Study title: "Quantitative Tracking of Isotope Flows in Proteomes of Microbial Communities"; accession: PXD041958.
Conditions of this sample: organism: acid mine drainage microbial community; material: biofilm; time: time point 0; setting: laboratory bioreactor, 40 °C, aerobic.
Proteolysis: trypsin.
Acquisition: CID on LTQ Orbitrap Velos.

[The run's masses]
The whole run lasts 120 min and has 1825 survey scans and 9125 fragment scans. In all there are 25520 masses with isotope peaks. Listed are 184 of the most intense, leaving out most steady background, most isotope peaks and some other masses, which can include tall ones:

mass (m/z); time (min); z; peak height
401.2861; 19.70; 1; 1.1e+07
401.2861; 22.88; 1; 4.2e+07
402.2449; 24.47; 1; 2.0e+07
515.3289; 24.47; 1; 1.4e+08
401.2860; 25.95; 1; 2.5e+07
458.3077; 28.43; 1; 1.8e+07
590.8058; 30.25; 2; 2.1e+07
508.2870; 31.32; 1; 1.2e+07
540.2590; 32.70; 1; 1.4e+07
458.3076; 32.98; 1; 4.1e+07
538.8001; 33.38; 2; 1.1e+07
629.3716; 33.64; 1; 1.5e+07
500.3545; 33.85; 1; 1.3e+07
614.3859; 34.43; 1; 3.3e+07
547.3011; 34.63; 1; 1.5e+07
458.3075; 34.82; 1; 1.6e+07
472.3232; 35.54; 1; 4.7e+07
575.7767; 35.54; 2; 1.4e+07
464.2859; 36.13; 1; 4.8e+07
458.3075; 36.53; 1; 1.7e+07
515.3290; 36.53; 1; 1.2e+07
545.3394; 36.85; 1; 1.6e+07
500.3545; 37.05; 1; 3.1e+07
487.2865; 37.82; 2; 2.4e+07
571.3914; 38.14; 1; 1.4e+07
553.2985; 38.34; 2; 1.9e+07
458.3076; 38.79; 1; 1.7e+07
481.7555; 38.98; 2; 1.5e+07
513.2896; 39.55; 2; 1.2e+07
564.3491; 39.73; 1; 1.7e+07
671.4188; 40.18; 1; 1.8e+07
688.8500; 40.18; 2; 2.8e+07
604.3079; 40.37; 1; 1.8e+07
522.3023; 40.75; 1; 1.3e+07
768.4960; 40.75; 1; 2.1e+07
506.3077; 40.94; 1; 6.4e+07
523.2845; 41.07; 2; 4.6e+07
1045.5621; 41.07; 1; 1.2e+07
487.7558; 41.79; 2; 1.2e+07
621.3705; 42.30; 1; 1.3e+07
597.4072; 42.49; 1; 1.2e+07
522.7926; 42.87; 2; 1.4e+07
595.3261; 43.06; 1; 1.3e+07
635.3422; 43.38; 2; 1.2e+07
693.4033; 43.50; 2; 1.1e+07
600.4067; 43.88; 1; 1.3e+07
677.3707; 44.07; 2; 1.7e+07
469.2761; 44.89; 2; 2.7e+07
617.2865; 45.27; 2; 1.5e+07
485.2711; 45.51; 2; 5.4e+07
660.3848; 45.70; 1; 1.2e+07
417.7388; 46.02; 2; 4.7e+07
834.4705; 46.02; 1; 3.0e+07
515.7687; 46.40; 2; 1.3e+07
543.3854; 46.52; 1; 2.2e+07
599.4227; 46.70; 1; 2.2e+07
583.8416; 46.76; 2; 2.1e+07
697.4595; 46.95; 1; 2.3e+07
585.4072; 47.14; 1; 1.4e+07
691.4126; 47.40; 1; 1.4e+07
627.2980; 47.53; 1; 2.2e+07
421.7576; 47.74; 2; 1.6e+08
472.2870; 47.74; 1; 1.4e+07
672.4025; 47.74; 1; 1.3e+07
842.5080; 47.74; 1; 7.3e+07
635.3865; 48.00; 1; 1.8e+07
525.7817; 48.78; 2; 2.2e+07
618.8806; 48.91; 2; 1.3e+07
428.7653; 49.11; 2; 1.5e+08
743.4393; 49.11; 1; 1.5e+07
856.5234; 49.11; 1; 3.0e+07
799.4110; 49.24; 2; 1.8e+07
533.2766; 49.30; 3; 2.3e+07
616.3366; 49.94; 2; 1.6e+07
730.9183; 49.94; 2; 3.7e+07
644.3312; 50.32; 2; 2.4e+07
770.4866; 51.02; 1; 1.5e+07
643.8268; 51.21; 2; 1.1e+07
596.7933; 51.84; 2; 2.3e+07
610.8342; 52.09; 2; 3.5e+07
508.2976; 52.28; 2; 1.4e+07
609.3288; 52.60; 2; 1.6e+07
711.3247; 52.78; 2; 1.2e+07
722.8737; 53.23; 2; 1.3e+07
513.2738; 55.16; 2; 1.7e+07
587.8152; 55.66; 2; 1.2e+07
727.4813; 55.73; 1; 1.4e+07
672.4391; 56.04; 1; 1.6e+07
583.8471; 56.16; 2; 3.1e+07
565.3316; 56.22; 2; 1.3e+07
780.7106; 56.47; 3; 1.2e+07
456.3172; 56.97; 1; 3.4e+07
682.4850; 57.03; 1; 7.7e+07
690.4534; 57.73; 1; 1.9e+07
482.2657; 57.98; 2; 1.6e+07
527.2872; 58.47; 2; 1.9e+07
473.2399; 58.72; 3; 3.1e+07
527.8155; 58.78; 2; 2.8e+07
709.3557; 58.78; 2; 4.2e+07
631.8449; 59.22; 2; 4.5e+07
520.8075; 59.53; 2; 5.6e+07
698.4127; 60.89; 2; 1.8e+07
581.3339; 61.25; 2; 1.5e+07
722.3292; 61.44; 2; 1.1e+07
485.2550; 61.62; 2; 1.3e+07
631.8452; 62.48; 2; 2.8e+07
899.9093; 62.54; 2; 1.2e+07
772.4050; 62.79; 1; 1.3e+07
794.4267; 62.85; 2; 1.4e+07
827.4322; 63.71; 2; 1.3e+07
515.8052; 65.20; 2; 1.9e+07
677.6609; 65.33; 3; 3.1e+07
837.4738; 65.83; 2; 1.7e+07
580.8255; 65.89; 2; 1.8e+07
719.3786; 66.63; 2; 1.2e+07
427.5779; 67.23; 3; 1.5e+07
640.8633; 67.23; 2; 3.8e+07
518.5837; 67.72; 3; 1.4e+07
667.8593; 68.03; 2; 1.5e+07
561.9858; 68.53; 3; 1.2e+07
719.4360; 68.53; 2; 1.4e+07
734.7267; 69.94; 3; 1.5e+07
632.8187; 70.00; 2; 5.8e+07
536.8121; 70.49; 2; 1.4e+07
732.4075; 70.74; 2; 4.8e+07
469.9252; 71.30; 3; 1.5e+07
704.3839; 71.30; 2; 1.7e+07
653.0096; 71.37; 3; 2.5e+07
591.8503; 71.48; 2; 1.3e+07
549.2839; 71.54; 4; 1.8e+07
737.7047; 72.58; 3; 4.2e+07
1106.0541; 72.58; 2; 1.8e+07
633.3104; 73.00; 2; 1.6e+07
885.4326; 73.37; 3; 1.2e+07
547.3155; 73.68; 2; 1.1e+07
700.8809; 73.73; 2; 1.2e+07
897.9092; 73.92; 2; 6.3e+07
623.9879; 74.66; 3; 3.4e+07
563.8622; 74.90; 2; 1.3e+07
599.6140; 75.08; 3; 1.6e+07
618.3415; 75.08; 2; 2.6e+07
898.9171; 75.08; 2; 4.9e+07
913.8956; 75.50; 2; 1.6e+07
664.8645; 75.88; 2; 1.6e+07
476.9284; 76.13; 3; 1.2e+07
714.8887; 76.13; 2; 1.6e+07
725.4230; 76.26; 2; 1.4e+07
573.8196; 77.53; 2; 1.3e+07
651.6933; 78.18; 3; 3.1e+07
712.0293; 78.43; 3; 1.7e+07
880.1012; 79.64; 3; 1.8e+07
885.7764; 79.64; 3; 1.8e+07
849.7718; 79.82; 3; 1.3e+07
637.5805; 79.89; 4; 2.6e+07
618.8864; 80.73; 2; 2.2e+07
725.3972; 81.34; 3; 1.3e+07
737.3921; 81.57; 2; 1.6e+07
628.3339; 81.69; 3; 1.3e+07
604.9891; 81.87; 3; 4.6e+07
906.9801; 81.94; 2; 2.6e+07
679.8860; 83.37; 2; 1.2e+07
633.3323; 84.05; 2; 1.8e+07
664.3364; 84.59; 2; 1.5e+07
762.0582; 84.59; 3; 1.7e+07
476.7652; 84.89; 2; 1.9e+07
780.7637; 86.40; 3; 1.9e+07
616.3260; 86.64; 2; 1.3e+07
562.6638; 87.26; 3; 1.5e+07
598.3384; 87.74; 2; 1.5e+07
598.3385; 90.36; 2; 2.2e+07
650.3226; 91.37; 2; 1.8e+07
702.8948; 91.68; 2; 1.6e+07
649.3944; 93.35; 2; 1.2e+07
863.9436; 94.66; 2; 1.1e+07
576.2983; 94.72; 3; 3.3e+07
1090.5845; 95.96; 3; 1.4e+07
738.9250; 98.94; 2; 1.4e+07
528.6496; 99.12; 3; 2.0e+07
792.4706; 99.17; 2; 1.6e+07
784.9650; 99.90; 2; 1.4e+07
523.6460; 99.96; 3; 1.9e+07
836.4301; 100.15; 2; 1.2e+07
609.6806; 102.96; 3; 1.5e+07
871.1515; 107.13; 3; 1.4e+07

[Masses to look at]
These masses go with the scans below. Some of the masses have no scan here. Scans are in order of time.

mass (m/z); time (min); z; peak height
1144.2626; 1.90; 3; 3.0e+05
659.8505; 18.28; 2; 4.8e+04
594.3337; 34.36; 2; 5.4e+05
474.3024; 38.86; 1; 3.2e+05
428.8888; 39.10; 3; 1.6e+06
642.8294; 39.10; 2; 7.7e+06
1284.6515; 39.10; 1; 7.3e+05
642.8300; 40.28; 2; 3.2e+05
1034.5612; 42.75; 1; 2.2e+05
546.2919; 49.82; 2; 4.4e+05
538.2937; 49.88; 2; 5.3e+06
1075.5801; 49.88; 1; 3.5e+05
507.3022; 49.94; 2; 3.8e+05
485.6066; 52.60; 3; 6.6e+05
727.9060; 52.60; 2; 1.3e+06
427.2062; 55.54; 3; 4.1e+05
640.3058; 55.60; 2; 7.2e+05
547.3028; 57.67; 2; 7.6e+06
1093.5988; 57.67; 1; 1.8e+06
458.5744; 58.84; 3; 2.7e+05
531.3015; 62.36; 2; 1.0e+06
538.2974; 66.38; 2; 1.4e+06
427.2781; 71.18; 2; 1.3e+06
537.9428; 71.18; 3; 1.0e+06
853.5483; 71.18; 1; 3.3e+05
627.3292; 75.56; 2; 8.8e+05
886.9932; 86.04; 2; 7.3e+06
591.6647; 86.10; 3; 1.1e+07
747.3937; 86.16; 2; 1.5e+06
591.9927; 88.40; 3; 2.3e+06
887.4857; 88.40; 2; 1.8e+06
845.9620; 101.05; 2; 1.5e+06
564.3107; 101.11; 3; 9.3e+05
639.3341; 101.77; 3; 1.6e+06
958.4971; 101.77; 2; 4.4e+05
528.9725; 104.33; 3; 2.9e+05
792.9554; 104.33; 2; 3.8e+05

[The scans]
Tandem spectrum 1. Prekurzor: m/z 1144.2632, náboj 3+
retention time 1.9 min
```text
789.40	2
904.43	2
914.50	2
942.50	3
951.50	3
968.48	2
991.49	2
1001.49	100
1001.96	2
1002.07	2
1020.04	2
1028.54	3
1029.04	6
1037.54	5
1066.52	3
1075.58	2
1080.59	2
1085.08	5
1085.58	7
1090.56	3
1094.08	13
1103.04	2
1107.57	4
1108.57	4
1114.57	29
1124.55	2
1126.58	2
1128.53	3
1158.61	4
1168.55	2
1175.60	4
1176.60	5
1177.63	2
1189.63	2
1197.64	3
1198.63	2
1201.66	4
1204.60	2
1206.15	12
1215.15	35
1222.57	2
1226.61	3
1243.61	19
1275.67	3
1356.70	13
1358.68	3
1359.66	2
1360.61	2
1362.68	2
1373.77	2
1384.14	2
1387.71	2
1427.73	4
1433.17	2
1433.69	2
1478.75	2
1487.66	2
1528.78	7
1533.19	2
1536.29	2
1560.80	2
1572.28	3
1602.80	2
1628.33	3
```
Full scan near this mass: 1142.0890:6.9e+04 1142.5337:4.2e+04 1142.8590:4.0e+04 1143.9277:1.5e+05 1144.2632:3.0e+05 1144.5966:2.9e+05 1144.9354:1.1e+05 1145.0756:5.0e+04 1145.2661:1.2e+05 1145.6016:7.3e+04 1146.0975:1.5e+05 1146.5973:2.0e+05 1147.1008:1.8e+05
Fragment assignments:
y7+: 789.40
y8+: 904.43
y9+: 1001.49
y10+: 1114.57
y11+: 1243.61
y12+: 1356.70
y13+: 1427.73
y14+: 1528.78
y19++: 1029.04
y20++: 1085.58
b9+: 914.50
b11+: 1189.63
b18++: 951.50
b20++: 1037.54
b21++: 1094.08
b22++: 1158.61
b23++: 1215.15
b28++: 1478.75
b29++: 1536.29
b31++: 1628.33
y11-NH3+: 1226.61
y22-NH3++: 1176.60
b18-H2O++: 942.50
b20-H2O++: 1028.54
b21-H2O++: 1085.08
b23-H2O++: 1206.15
Peptide call: VKSNLDSGIFQALQEASITALELPDSDLDALR via the M+1 peak (confidence 90%)

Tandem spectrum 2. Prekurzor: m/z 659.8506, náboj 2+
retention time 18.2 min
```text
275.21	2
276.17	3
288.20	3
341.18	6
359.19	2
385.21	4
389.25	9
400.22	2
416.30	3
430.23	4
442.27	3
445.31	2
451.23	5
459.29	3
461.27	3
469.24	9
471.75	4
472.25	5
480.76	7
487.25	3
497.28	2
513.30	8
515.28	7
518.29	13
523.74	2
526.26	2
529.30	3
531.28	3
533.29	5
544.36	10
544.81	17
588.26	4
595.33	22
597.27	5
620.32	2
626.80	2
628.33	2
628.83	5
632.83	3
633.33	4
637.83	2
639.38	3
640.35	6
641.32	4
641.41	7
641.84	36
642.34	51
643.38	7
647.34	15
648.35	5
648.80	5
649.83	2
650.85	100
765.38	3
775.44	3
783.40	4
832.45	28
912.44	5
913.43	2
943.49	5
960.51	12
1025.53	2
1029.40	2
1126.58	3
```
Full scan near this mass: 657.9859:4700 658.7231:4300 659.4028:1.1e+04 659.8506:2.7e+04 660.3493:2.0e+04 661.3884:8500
Fragment assignments:
y2+: 276.17
y3+: 389.25
y4+: 518.29
y5+: 647.34
y6+: 775.44
y7+: 832.45
y8+: 960.51
y8++: 480.76
y9++: 544.81
y10++: 595.33
b3+: 359.19
b4+: 487.25
y8-NH3+: 943.49
y8-H2O++: 471.75
y8-NH3++: 472.25
b3-H2O+: 341.18
b4-H2O+: 469.24
b5-H2O+: 526.26
b7-H2O+: 783.40
b8-H2O+: 912.44
b8-NH3+: 913.43
b9-H2O+: 1025.53
b10-H2O+: 1126.58
parent-H2O++: 650.85
Peptide call: ETKQGKEEITR (confidence 99%)

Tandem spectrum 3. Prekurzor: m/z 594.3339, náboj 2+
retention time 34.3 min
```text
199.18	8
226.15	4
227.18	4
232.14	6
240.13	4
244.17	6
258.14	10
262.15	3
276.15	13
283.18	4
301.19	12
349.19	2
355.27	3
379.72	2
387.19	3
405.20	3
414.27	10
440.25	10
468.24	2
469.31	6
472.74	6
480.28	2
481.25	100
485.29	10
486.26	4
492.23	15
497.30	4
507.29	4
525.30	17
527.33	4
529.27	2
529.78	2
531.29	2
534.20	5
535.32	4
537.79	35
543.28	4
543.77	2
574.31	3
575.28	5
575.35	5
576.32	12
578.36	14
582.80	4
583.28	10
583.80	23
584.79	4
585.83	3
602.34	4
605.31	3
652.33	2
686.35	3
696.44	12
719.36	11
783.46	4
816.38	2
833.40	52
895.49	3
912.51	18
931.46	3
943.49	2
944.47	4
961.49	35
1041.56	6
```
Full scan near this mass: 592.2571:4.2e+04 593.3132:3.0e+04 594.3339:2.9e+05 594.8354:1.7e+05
Fragment assignments:
y2+: 276.15
y3+: 405.20
y4+: 492.23
y5+: 605.31
y6+: 719.36
y7+: 833.40
y8+: 961.49
y8++: 481.25
y9++: 537.79
b2+: 227.18
b3+: 355.27
b4+: 469.31
b6+: 696.44
b7+: 783.46
b8+: 912.51
b9+: 1041.56
y2-H2O+: 258.14
y3-H2O+: 387.19
y7-NH3+: 816.38
y8-NH3+: 944.47
y8-NH3++: 472.74
b5-H2O++: 283.18
b8-NH3+: 895.49
a2+: 199.18
parent-NH3++: 585.83
Peptide call: ILKNNISEEK (confidence 99%)

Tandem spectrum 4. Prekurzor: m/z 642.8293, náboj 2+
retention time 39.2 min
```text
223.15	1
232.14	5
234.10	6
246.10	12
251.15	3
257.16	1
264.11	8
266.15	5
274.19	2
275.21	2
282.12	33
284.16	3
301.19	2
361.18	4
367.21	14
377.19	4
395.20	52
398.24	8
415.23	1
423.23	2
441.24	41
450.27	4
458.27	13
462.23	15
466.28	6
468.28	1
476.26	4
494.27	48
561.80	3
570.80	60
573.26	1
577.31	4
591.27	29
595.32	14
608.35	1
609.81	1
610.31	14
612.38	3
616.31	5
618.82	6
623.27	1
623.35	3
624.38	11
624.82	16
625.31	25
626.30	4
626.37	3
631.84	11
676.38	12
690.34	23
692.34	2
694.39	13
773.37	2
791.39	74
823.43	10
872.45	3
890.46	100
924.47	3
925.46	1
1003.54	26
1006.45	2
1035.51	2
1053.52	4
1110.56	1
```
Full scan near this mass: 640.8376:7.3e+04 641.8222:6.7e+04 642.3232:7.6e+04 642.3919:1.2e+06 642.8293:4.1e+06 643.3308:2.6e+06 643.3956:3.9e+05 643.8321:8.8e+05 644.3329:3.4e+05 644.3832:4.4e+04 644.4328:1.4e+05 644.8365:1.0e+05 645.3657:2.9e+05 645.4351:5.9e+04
Fragment assignments:
y2+: 232.14
y3+: 361.18
y4+: 462.23
y5+: 591.27
y6+: 690.34
y7+: 791.39
y8+: 890.46
y9+: 1003.54
y10++: 570.80
b3+: 282.12
b4+: 395.20
b5+: 494.27
b6+: 595.32
b7+: 694.39
b8+: 823.43
b9+: 924.47
b10+: 1053.52
y5-H2O+: 573.26
y7-H2O+: 773.37
y8-H2O+: 872.45
y10-H2O++: 561.80
b3-H2O+: 264.11
b4-H2O+: 377.19
b5-H2O+: 476.26
b6-H2O+: 577.31
b7-H2O+: 676.38
b10-H2O+: 1035.51
a4+: 367.21
a5+: 466.28
internal HI-CO: 223.15
internal HI: 251.15
Peptide call: GSHIVTVETEGR (confidence 99%)

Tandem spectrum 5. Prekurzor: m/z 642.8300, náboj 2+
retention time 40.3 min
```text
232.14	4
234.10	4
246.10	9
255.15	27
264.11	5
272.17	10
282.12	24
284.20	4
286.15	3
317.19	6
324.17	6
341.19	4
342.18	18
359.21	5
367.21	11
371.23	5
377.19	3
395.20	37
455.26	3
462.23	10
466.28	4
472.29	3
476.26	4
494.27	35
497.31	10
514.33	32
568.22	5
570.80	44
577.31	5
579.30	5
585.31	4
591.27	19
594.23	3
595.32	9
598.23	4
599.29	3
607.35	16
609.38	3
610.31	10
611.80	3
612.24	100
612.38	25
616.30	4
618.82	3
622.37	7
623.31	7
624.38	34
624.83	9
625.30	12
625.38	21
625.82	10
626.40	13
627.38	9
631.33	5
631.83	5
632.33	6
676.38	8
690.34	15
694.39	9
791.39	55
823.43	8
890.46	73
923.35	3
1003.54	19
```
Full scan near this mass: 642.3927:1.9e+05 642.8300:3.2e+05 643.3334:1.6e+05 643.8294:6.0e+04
Same precursor as scan 4. Recurring here: that scan's y2+, y4+, y5+, y6+, y7+, y8+, y9+ and y10++.
Fragment assignments:
y2+: 232.14
y4+: 462.23
y5+: 591.27
y6+: 690.34
y7+: 791.39
y8+: 890.46
y9+: 1003.54
y10++: 570.80
b3+: 282.12
b4+: 395.20
b5+: 494.27
b6+: 595.32
b7+: 694.39
b8+: 823.43
b3-H2O+: 264.11
b4-H2O+: 377.19
b5-H2O+: 476.26
b6-H2O+: 577.31
b7-H2O+: 676.38
a4+: 367.21
a5+: 466.28
Peptide call: GSHIVTVETEGR (confidence 99%)

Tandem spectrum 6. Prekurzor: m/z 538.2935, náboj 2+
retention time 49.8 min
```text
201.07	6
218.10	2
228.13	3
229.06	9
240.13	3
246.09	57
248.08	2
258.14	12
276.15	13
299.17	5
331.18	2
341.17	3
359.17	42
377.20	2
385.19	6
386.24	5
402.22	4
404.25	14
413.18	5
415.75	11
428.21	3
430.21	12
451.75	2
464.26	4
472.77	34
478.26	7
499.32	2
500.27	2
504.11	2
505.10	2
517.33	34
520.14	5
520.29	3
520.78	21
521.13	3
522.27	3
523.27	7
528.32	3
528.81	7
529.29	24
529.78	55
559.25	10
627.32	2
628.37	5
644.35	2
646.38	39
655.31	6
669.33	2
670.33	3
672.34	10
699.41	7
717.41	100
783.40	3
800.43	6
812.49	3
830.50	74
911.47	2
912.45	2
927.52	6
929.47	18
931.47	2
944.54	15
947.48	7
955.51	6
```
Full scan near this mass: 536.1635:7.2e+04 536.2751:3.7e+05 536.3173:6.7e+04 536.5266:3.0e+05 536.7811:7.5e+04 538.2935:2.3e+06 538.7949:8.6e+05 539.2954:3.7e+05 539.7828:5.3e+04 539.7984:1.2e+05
Fragment assignments:
y2+: 276.15
y3+: 404.25
y4+: 517.33
y5+: 646.38
y6+: 717.41
y7+: 830.50
y7++: 415.75
y8+: 944.54
y8++: 472.77
b2+: 246.09
b3+: 359.17
b4+: 430.21
b5+: 559.25
b6+: 672.34
b7+: 800.43
b8+: 929.47
y2-H2O+: 258.14
y3-H2O+: 386.24
y4-H2O+: 499.32
y5-H2O+: 628.37
y6-H2O+: 699.41
y7-H2O+: 812.49
y8-NH3+: 927.52
y8-NH3++: 464.26
b2-NH3+: 229.06
b3-H2O+: 341.17
b4-NH3+: 413.18
b6-NH3+: 655.31
b7-NH3+: 783.40
b8-H2O+: 911.47
b8-NH3+: 912.45
a2+: 218.10
a3+: 331.18
a4+: 402.22
parent-H2O++: 529.29
parent-NH3++: 529.78
internal NL: 228.13
internal NLA: 299.17
internal NLAE: 428.21
internal ELKE: 500.27
Peptide call: MNLAELKEK (confidence 99%)

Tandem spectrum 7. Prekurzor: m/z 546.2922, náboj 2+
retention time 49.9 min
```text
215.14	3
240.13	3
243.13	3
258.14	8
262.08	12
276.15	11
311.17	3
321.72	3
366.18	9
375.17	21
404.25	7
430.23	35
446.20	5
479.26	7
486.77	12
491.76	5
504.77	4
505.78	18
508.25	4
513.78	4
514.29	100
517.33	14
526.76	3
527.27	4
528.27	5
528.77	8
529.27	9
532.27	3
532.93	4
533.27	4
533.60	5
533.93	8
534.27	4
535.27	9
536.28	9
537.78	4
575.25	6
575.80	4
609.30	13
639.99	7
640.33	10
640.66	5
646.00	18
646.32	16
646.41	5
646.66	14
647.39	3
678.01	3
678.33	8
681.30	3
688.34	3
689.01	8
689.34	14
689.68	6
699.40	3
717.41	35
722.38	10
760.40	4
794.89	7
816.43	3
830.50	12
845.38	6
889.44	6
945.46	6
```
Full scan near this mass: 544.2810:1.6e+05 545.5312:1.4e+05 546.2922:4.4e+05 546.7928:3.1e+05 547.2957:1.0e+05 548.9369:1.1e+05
Compared with scan 6, this peptide measures about 16.00 Da heavier. Shared peaks include scan 6's y2+, y3+, y4+, y6+ and y7+. Moved by the same mass: scan 6's b2+ to 262.08, b3+ to 375.17, b4+ to 446.20, b5+ to 575.25, b6+ to 688.34.
Fragment assignments:
y2+: 276.15
y3+: 404.25
y4+: 517.33
y6+: 717.41
y7+: 830.50
b2+: 262.08
b3+: 375.17
b4+: 446.20
b5+: 575.25
b6+: 688.34
b7+: 816.43
b8+: 945.46
y2-H2O+: 258.14
y6-H2O+: 699.40
b3-CH4SO+: 311.17
parent-CH4SO++: 514.29
parent-NH3++: 537.78
Peptide call: M(+15.99)NLAELKEK (confidence 99%)

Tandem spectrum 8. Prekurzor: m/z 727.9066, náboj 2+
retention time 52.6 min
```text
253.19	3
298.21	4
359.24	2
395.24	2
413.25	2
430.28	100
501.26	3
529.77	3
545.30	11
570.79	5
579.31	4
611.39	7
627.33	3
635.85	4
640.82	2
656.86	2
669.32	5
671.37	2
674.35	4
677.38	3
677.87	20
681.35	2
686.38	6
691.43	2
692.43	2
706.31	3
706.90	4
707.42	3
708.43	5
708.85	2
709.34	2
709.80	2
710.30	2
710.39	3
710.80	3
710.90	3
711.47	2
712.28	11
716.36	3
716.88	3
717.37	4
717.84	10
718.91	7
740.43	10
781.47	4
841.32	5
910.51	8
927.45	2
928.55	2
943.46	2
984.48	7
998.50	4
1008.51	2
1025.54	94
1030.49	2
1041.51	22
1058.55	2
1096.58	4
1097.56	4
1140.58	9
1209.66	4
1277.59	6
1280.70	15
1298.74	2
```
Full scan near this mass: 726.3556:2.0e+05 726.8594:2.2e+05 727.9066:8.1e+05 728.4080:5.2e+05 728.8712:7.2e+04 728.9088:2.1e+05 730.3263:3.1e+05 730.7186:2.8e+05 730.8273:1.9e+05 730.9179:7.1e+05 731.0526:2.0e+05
Fragment assignments:
y3+: 359.24
y4+: 430.28
y5+: 545.30
y6+: 674.35
y10++: 501.26
y11++: 529.77
y12++: 579.31
y13++: 635.85
y14++: 671.37
b3+: 298.21
b9+: 781.47
b10+: 910.51
b11+: 1025.54
b12+: 1096.58
b13+: 1209.66
b14+: 1280.70
y4-NH3+: 413.25
y10-NH3+: 984.48
y11-NH3+: 1041.51
y12-NH3+: 1140.58
y12-NH3++: 570.79
y13-NH3++: 627.33
b11-NH3+: 1008.51
parent-H2O++: 718.91
Peptide call: IAIVGGGGREDALAR (confidence 99%)

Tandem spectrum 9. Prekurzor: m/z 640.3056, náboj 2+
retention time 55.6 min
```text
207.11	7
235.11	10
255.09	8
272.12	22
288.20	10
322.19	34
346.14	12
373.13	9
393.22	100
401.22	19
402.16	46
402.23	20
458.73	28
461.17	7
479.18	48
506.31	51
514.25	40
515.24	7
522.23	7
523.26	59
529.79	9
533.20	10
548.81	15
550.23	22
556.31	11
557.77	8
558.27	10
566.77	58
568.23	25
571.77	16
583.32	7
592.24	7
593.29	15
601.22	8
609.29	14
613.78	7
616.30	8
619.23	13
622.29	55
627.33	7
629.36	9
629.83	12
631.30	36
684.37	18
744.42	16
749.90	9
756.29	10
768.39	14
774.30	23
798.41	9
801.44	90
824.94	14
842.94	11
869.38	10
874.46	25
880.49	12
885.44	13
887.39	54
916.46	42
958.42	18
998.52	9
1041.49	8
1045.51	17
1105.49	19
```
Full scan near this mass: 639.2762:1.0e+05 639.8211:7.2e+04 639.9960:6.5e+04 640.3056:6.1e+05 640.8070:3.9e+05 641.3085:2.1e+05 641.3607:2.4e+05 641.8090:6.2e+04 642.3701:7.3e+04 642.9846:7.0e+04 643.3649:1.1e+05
Fragment assignments:
y2+: 322.19
y3+: 393.22
y4+: 506.31
y6+: 744.42
y7+: 801.44
y7++: 401.22
y8+: 916.46
y8++: 458.73
y9+: 1045.51
y9++: 523.26
y10++: 566.77
b2+: 235.11
b4+: 479.18
b7+: 774.30
b8+: 887.39
b9+: 958.42
b10+: 1105.49
y9-H2O++: 514.25
y10-H2O++: 557.77
b3-H2O+: 346.14
b4-H2O+: 461.17
b6-H2O+: 619.23
b7-H2O+: 756.29
b8-H2O+: 869.38
a2+: 207.11
parent-H2O++: 631.30
y10-H2O++ isotope: 558.27
Peptide call: FSEDGTHIAFR (confidence 99%)

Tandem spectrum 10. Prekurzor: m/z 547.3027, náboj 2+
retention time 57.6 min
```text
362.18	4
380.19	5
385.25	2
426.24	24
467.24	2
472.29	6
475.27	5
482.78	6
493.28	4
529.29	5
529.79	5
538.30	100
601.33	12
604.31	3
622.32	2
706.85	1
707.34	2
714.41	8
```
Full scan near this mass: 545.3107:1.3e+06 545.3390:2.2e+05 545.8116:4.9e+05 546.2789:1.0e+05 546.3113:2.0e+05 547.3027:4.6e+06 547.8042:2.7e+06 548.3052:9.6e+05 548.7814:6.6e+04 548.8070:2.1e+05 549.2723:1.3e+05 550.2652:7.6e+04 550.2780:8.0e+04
Fragment assignments:
y3+: 385.25
y4+: 472.29
y5+: 601.33
y6+: 714.41
y7++: 426.24
y8++: 482.78
b3+: 380.19
b4+: 493.28
b5+: 622.32
b3-H2O+: 362.18
b4-H2O+: 475.27
b5-H2O+: 604.31
parent-H2O++: 538.30
Peptide call: Q(+0.98)IHIESPLR (confidence 99%)

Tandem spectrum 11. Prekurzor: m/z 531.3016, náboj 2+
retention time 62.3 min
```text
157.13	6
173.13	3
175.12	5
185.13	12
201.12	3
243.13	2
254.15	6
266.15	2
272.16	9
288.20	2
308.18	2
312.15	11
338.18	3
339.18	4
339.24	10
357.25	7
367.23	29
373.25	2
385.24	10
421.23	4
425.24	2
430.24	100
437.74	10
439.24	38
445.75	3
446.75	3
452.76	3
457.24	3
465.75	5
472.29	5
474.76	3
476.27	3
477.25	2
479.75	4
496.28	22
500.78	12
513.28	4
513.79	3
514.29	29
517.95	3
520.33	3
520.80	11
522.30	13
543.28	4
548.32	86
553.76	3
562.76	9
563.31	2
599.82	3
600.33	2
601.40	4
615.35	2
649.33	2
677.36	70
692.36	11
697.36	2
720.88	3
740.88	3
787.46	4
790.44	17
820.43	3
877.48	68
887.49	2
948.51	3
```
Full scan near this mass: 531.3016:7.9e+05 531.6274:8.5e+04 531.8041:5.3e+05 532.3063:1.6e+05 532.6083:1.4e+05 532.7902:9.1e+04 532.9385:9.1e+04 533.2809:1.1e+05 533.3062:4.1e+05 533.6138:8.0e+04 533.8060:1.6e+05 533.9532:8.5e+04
Fragment assignments:
y1+: 175.12
y2+: 338.18
y4+: 548.32
y5+: 677.36
y5++: 339.18
y6+: 790.44
y7+: 877.48
y7++: 439.24
y8+: 948.51
y8++: 474.76
b2+: 185.13
b3+: 272.16
b4+: 385.24
b5+: 514.29
b8+: 887.49
y4-NH3++: 266.15
y7-H2O++: 430.24
y8-H2O++: 465.75
b3-H2O+: 254.15
b4-H2O+: 367.23
b5-H2O+: 496.28
a2+: 157.13
a4+: 357.25
parent-H2O++: 522.30
internal SI-CO: 173.13
internal SI: 201.12
internal IE: 243.13
Peptide call: LASIEPLYR (confidence 99%)

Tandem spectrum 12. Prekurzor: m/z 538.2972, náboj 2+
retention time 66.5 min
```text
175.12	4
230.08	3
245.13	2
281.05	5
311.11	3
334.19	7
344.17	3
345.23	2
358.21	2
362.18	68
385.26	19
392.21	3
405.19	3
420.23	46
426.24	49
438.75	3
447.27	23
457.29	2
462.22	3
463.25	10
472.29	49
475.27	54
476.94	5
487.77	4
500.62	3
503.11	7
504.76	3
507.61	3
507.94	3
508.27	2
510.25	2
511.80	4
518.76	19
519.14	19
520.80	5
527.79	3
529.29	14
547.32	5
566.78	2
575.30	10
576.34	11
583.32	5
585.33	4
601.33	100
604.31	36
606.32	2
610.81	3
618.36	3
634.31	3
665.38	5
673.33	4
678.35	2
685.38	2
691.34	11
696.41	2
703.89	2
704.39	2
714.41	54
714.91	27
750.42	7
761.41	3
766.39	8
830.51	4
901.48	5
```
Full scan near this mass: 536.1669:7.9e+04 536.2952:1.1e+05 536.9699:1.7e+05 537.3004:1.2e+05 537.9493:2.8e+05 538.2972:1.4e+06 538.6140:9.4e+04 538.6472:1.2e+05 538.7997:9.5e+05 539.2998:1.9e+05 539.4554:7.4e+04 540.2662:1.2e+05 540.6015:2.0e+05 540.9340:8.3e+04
Against scan 10, the neutral mass is about 18.01 Da lighter. Shared peaks include that scan's y3+, y4+, y5+, y6+ and y7++. Shifted by that mass: scan 10's b3+ to 362.18, b4+ to 475.27, b5+ to 604.31.
Fragment assignments:
y1+: 175.12
y3+: 385.26
y4+: 472.29
y5+: 601.33
y6+: 714.41
y7++: 426.24
b3+: 362.18
b4+: 475.27
b5+: 604.31
b6+: 691.34
b8+: 901.48
y5-H2O+: 583.32
y6-H2O+: 696.41
b3-H2O+: 344.17
b6-H2O+: 673.33
a3+: 334.19
a4+: 447.27
parent-H2O++: 529.29
Peptide call: (-17.03)-QIHIESPLR (confidence 99%)

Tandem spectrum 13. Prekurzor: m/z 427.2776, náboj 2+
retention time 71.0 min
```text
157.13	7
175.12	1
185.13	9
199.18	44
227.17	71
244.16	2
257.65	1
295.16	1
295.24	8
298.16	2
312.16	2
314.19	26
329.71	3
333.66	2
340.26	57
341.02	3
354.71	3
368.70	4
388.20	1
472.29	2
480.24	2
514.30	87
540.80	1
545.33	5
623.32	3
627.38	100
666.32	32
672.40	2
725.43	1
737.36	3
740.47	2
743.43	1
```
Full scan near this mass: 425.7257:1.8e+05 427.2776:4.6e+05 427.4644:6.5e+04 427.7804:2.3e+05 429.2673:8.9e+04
Fragment assignments:
y1+: 175.12
y4+: 514.30
y4++: 257.65
y5+: 627.38
y5++: 314.19
y6+: 740.47
b2+: 227.17
b3+: 340.26
a2+: 199.18
Peptide call: ILLLEPR (confidence 85%); none of these (confidence 15%)

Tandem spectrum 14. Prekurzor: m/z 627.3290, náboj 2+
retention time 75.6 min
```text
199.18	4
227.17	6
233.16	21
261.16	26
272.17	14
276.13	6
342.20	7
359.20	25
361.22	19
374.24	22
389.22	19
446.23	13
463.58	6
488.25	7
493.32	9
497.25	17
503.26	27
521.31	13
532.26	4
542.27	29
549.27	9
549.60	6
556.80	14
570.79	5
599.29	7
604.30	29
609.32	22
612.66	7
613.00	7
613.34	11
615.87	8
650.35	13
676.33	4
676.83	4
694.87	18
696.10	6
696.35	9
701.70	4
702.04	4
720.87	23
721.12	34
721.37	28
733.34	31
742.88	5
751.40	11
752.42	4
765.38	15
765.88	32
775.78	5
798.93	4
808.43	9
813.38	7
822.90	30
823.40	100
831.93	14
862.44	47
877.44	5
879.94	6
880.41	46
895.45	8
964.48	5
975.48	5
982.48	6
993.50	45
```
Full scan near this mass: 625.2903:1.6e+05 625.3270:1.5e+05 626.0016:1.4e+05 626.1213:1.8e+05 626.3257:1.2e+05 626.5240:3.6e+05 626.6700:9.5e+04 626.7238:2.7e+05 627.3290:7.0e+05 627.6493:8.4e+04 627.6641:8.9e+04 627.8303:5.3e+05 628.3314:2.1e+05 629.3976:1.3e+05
Fragment assignments:
y2+: 272.17
y3+: 359.20
y4+: 446.23
y5+: 503.26
y6+: 604.30
y7+: 733.34
y8+: 880.41
y9+: 993.50
y9++: 497.25
y10++: 570.79
b2+: 261.16
b3+: 374.24
b4+: 521.31
b5+: 650.35
b6+: 751.40
b7+: 808.43
b8+: 895.45
b9+: 982.48
y9-H2O+: 975.48
y9-H2O++: 488.25
b8-H2O+: 877.44
b9-H2O+: 964.48
a2+: 233.16
a4+: 493.32
Peptide call: IFLFETGSSPR (confidence 99%)

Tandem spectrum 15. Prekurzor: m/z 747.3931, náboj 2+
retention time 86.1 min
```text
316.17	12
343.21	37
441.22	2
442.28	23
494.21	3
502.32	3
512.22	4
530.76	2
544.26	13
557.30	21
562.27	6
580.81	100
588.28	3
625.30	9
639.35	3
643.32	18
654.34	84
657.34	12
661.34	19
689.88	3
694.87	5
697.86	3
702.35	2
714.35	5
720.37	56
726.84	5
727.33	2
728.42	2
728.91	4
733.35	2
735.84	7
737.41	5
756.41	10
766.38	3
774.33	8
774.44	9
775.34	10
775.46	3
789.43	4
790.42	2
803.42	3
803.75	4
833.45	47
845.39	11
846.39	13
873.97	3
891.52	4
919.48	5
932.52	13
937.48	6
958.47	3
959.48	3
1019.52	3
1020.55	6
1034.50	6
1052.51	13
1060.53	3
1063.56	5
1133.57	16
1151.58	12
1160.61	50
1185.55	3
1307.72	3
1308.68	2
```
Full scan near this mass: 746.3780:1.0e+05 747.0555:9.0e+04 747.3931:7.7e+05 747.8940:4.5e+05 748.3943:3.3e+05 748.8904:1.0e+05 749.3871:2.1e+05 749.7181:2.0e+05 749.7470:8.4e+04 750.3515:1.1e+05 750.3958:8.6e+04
Fragment assignments:
y3+: 343.21
y4+: 442.28
y5+: 557.30
y6+: 720.37
y7+: 833.45
y8+: 932.52
y9+: 1063.56
y10+: 1160.61
y10++: 580.81
y11++: 654.34
y12++: 697.86
b5+: 562.27
b6+: 661.34
b8+: 937.48
b9+: 1052.51
b10+: 1151.58
b3-H2O+: 316.17
b5-H2O+: 544.26
b6-H2O+: 643.32
b7-H2O+: 756.41
b8-H2O+: 919.48
b9-H2O+: 1034.50
b10-H2O+: 1133.57
Peptide call: VSFPMVIYN(+0.98)VPAR (confidence 99%)

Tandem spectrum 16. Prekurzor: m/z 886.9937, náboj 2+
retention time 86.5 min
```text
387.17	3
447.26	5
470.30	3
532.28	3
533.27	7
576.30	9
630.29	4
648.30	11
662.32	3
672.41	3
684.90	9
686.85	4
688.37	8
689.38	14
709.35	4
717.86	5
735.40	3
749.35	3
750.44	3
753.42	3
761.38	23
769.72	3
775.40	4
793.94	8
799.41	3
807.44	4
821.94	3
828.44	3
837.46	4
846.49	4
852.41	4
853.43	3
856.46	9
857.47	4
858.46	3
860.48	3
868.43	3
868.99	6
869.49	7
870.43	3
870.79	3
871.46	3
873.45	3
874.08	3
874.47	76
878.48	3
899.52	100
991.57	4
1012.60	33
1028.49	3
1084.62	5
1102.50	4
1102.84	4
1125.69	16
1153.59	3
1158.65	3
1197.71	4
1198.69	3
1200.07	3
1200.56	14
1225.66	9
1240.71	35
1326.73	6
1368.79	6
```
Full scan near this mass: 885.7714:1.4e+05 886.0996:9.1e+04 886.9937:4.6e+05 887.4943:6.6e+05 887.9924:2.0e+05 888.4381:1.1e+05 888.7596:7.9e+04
Fragment assignments:
y4+: 447.26
y5+: 576.30
y6+: 689.38
y8+: 899.52
y9+: 1012.60
y10+: 1125.69
y11+: 1240.71
y12+: 1368.79
y12++: 684.90
y13++: 750.44
y14++: 793.94
y15++: 837.46
b5+: 533.27
b6+: 648.30
b7+: 761.38
b8+: 874.47
b10+: 1084.62
b11+: 1197.71
b12+: 1326.73
b4-H2O+: 387.17
b6-H2O+: 630.29
b8-H2O+: 856.46
parent-NH3++: 878.48
internal KDLL: 470.30
Peptide call: VSSMKDLLPILEQTAK (confidence 99%)

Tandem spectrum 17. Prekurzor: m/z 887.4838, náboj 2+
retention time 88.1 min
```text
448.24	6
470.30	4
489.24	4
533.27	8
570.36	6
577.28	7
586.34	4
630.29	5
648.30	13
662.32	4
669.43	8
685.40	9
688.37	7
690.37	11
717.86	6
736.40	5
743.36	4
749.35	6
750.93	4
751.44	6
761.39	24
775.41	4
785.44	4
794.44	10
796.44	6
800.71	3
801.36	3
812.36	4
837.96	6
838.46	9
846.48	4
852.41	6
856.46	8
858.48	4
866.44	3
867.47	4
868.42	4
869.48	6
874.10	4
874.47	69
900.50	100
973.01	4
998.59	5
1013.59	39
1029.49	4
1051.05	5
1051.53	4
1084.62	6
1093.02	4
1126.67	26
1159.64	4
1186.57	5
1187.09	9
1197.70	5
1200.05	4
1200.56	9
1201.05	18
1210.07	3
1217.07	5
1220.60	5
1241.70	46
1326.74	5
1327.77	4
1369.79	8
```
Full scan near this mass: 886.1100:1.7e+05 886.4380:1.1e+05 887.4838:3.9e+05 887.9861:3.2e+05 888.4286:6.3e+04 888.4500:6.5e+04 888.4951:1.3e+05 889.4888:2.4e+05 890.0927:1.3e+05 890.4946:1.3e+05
Against scan 16, this peptide measures about 0.98 Da heavier. Recurring here: that scan's b5+, b6+, b7+, b8+, b10+, b11+ and b12+. Shifted by that mass: that scan's y4+ to 448.24, y5+ to 577.28, y6+ to 690.37, y8+ to 900.50, y9+ to 1013.59.
Fragment assignments:
y4+: 448.24
y5+: 577.28
y6+: 690.37
y8+: 900.50
y9+: 1013.59
y10+: 1126.67
y11+: 1241.70
y12+: 1369.79
y12++: 685.40
y13++: 750.93
y14++: 794.44
y15++: 837.96
b5+: 533.27
b6+: 648.30
b7+: 761.39
b8+: 874.47
b10+: 1084.62
b11+: 1197.70
b12+: 1326.74
y7-H2O+: 785.44
b6-H2O+: 630.29
b7-H2O+: 743.36
b8-H2O+: 856.46
a8+: 846.48
internal KDLL: 470.30
y13++ isotope: 751.44
y15++ isotope: 838.46
Peptide call: VSSMKDLLPILEQ(+0.98)TAK (confidence 95%)

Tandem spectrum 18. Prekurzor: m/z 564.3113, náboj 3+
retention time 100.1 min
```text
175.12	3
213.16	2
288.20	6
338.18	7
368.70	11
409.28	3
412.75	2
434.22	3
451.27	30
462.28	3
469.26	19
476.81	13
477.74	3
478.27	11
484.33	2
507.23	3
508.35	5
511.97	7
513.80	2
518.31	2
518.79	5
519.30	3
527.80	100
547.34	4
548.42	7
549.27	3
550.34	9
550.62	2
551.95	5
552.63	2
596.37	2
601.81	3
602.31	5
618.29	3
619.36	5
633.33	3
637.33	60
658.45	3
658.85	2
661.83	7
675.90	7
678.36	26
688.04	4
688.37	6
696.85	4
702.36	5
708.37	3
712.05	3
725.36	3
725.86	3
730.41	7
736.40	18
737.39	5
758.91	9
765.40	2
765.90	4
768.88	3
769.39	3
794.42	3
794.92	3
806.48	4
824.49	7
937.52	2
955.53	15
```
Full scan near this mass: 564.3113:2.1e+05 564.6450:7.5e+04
Fragment assignments:
y1+: 175.12
y2+: 288.20
y3+: 451.27
y5+: 637.33
y6+: 736.40
y6++: 368.70
y7++: 434.22
y8++: 477.74
b4+: 409.28
b5+: 508.35
b9+: 824.49
b10+: 955.53
y4-NH3+: 549.27
b9-H2O+: 806.48
b10-H2O+: 937.52
Peptide call: VPLVVGTASMVADYLR (confidence 98%)

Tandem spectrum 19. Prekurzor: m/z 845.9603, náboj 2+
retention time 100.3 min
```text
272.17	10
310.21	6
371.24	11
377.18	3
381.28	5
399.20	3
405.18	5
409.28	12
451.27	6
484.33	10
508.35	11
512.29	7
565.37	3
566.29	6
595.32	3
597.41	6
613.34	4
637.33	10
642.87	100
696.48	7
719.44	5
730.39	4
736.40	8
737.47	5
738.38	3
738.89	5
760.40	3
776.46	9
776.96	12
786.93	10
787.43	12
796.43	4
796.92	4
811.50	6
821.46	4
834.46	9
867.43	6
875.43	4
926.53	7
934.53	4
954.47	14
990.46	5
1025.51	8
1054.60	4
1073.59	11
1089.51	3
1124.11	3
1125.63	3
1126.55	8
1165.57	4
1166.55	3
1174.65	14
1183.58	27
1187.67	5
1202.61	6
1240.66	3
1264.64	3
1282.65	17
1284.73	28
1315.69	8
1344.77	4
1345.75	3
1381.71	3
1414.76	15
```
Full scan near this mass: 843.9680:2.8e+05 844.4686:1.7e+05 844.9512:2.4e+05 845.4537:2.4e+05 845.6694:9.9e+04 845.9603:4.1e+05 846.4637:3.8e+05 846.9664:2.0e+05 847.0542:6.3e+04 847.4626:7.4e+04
Same neutral mass as scan 18, at another charge and at about the same time. The peaks in common include scan 18's b4+, b5+, y3+, y5+ and y6+.
Fragment assignments:
y3+: 451.27
y4+: 566.29
y5+: 637.33
y6+: 736.40
y7+: 867.43
y8+: 954.47
y9+: 1025.51
y10+: 1126.55
y11+: 1183.58
y12+: 1282.65
y13+: 1381.71
y15++: 796.43
b3+: 310.21
b4+: 409.28
b5+: 508.35
b6+: 565.37
b11+: 1054.60
b12+: 1125.63
b13+: 1240.66
y11-H2O+: 1165.57
y11-NH3+: 1166.55
y12-H2O+: 1264.64
y15-H2O++: 787.43
b8-H2O+: 719.44
a4+: 381.28
Peptide call: VPLVVGTASMVADYLR (confidence 99%)

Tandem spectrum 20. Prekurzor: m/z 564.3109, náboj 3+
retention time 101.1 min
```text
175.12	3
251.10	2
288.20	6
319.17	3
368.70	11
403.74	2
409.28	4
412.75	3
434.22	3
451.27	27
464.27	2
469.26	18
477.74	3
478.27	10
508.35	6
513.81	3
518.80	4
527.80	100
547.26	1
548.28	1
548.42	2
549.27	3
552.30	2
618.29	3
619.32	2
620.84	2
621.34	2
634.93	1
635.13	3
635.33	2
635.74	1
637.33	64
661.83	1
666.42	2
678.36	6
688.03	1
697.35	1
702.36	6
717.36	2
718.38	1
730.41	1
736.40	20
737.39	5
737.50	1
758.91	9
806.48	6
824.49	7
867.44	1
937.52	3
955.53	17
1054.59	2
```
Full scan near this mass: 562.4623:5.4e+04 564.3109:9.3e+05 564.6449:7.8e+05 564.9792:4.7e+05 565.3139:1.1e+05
The same precursor as scan 18. Recurring here: scan 18's y1+, y2+, y3+, y5+, y6+, y6++, y7++ and y8++.
Fragment assignments:
y1+: 175.12
y2+: 288.20
y3+: 451.27
y5+: 637.33
y5++: 319.17
y6+: 736.40
y6++: 368.70
y7+: 867.44
y7++: 434.22
y8++: 477.74
b4+: 409.28
b5+: 508.35
b7+: 666.42
b9+: 824.49
b10+: 955.53
b11+: 1054.59
y4-H2O+: 548.28
y4-NH3+: 549.27
y5-H2O+: 619.32
b9-H2O+: 806.48
b10-H2O+: 937.52
Peptide call: VPLVVGTASMVADYLR (confidence 98%)

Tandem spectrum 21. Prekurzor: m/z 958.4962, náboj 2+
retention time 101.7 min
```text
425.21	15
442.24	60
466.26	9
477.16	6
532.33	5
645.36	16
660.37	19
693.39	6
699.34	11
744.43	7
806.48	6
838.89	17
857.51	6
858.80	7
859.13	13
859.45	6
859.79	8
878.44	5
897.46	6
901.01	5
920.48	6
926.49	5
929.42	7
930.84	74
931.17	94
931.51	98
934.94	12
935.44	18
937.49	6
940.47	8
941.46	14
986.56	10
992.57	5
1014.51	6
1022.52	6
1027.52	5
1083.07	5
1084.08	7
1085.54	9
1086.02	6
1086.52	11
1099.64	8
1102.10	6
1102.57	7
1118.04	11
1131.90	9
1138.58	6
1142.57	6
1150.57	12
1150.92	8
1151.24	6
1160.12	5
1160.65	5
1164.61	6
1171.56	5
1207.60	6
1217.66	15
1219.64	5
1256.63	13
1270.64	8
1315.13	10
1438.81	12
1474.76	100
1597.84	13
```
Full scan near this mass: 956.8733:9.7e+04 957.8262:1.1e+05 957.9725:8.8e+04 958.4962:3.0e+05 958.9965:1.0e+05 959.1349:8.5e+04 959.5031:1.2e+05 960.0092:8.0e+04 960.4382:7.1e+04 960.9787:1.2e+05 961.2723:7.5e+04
Fragment assignments:
y6+: 660.37
y11+: 1217.66
y14+: 1474.76
b4+: 442.24
b7+: 699.34
b12+: 1256.63
b4-NH3+: 425.21
Peptide call: RIGDGAEMAILELVESGR (confidence 90%)

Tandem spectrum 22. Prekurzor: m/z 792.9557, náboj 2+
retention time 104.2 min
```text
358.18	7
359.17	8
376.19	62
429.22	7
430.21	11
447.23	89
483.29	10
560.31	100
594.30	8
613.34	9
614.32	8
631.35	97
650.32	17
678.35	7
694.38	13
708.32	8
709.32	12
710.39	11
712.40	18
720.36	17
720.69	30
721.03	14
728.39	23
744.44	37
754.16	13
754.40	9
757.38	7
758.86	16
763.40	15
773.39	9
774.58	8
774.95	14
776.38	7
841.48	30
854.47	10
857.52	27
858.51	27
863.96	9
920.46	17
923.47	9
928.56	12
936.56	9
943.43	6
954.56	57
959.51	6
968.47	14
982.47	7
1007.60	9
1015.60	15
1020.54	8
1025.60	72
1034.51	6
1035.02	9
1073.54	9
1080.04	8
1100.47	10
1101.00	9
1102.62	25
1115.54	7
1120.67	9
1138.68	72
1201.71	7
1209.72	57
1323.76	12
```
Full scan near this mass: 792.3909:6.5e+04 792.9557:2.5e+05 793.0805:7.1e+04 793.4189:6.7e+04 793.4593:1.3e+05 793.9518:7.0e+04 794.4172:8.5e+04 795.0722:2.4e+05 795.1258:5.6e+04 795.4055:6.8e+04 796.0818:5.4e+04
Fragment assignments:
y3+: 376.19
y4+: 447.23
y5+: 560.31
y6+: 631.35
y7+: 744.44
y8+: 857.52
y9+: 928.56
y11+: 1102.62
b6+: 483.29
b9+: 728.39
b10+: 841.48
b11+: 954.56
b12+: 1025.60
b13+: 1138.68
b14+: 1209.72
b15+: 1323.76
y3-H2O+: 358.18
y3-NH3+: 359.17
y4-H2O+: 429.22
y4-NH3+: 430.21
y6-H2O+: 613.34
y6-NH3+: 614.32
b9-H2O+: 710.39
b11-H2O+: 936.56
b12-H2O+: 1007.60
b13-H2O+: 1120.67
Peptide call: AGLAAVSSALLALANSR (confidence 99%)

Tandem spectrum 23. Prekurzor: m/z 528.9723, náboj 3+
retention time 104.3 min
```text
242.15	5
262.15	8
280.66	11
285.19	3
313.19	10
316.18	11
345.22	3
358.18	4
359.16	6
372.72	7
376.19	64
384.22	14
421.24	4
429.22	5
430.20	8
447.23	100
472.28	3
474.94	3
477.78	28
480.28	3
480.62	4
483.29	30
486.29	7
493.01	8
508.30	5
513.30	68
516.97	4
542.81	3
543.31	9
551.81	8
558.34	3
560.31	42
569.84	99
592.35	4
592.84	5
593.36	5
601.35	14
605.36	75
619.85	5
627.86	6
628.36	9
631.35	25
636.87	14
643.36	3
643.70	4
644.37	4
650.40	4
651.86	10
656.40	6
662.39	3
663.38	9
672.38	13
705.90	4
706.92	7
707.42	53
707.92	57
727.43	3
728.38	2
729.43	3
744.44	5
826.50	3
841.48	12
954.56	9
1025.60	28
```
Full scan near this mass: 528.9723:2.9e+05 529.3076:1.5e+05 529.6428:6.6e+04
The same neutral mass as scan 22, at another charge and at about the same time. The peaks in common include scan 22's b10+, b11+, b12+, y3+, y4+, y5+, y6+ and y7+.
Fragment assignments:
y2+: 262.15
y3+: 376.19
y4+: 447.23
y5+: 560.31
y5++: 280.66
y6+: 631.35
y6++: 316.18
y7+: 744.44
y7++: 372.72
y10++: 508.30
y11++: 551.81
y12++: 601.35
y13++: 636.87
y14++: 672.38
y15+++: 486.29
b3+: 242.15
b4+: 313.19
b5+: 384.22
b6+: 483.29
b10+: 841.48
b11+: 954.56
b12+: 1025.60
y3-H2O+: 358.18
y3-NH3+: 359.16
y4-H2O+: 429.22
y4-NH3+: 430.20
y11-H2O++: 542.81
y12-H2O++: 592.35
y13-H2O++: 627.86
y13-NH3++: 628.36
y14-H2O++: 663.38
a4+: 285.19
y12-H2O++ isotope: 592.84
Peptide call: AGLAAVSSALLALANSR (confidence 99%)

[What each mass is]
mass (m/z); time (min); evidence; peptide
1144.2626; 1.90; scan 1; VKSNLDSGIFQALQEASITALELPDSDLDALR via the M+1 peak
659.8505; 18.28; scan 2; ETKQGKEEITR
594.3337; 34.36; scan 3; ILKNNISEEK
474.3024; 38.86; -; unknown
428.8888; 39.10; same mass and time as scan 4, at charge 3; GSHIVTVETEGR
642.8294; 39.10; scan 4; GSHIVTVETEGR
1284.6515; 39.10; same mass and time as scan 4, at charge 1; GSHIVTVETEGR
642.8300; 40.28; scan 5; GSHIVTVETEGR
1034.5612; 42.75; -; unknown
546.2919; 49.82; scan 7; M(+15.99)NLAELKEK
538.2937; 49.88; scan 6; MNLAELKEK
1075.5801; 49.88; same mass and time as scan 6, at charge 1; MNLAELKEK
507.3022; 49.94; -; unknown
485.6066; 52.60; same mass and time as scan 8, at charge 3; IAIVGGGGREDALAR
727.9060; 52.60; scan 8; IAIVGGGGREDALAR
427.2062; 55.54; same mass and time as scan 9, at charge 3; FSEDGTHIAFR
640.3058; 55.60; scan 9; FSEDGTHIAFR
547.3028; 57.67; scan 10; Q(+0.98)IHIESPLR
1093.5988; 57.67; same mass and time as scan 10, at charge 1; Q(+0.98)IHIESPLR
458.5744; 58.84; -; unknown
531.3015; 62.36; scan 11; LASIEPLYR
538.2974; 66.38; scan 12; (-17.03)-QIHIESPLR
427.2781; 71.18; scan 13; ILLLEPR
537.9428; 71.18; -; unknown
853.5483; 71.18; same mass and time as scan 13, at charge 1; ILLLEPR
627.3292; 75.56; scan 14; IFLFETGSSPR
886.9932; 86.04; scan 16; VSSMKDLLPILEQTAK
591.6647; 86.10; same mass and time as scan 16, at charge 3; VSSMKDLLPILEQTAK
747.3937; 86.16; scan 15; VSFPMVIYN(+0.98)VPAR
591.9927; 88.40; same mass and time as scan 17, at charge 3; VSSMKDLLPILEQ(+0.98)TAK
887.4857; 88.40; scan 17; VSSMKDLLPILEQ(+0.98)TAK
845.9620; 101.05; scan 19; VPLVVGTASMVADYLR
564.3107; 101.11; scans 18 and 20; VPLVVGTASMVADYLR
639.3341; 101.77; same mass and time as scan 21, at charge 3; RIGDGAEMAILELVESGR
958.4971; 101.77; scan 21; RIGDGAEMAILELVESGR
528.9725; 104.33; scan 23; AGLAAVSSALLALANSR
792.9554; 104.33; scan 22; AGLAAVSSALLALANSR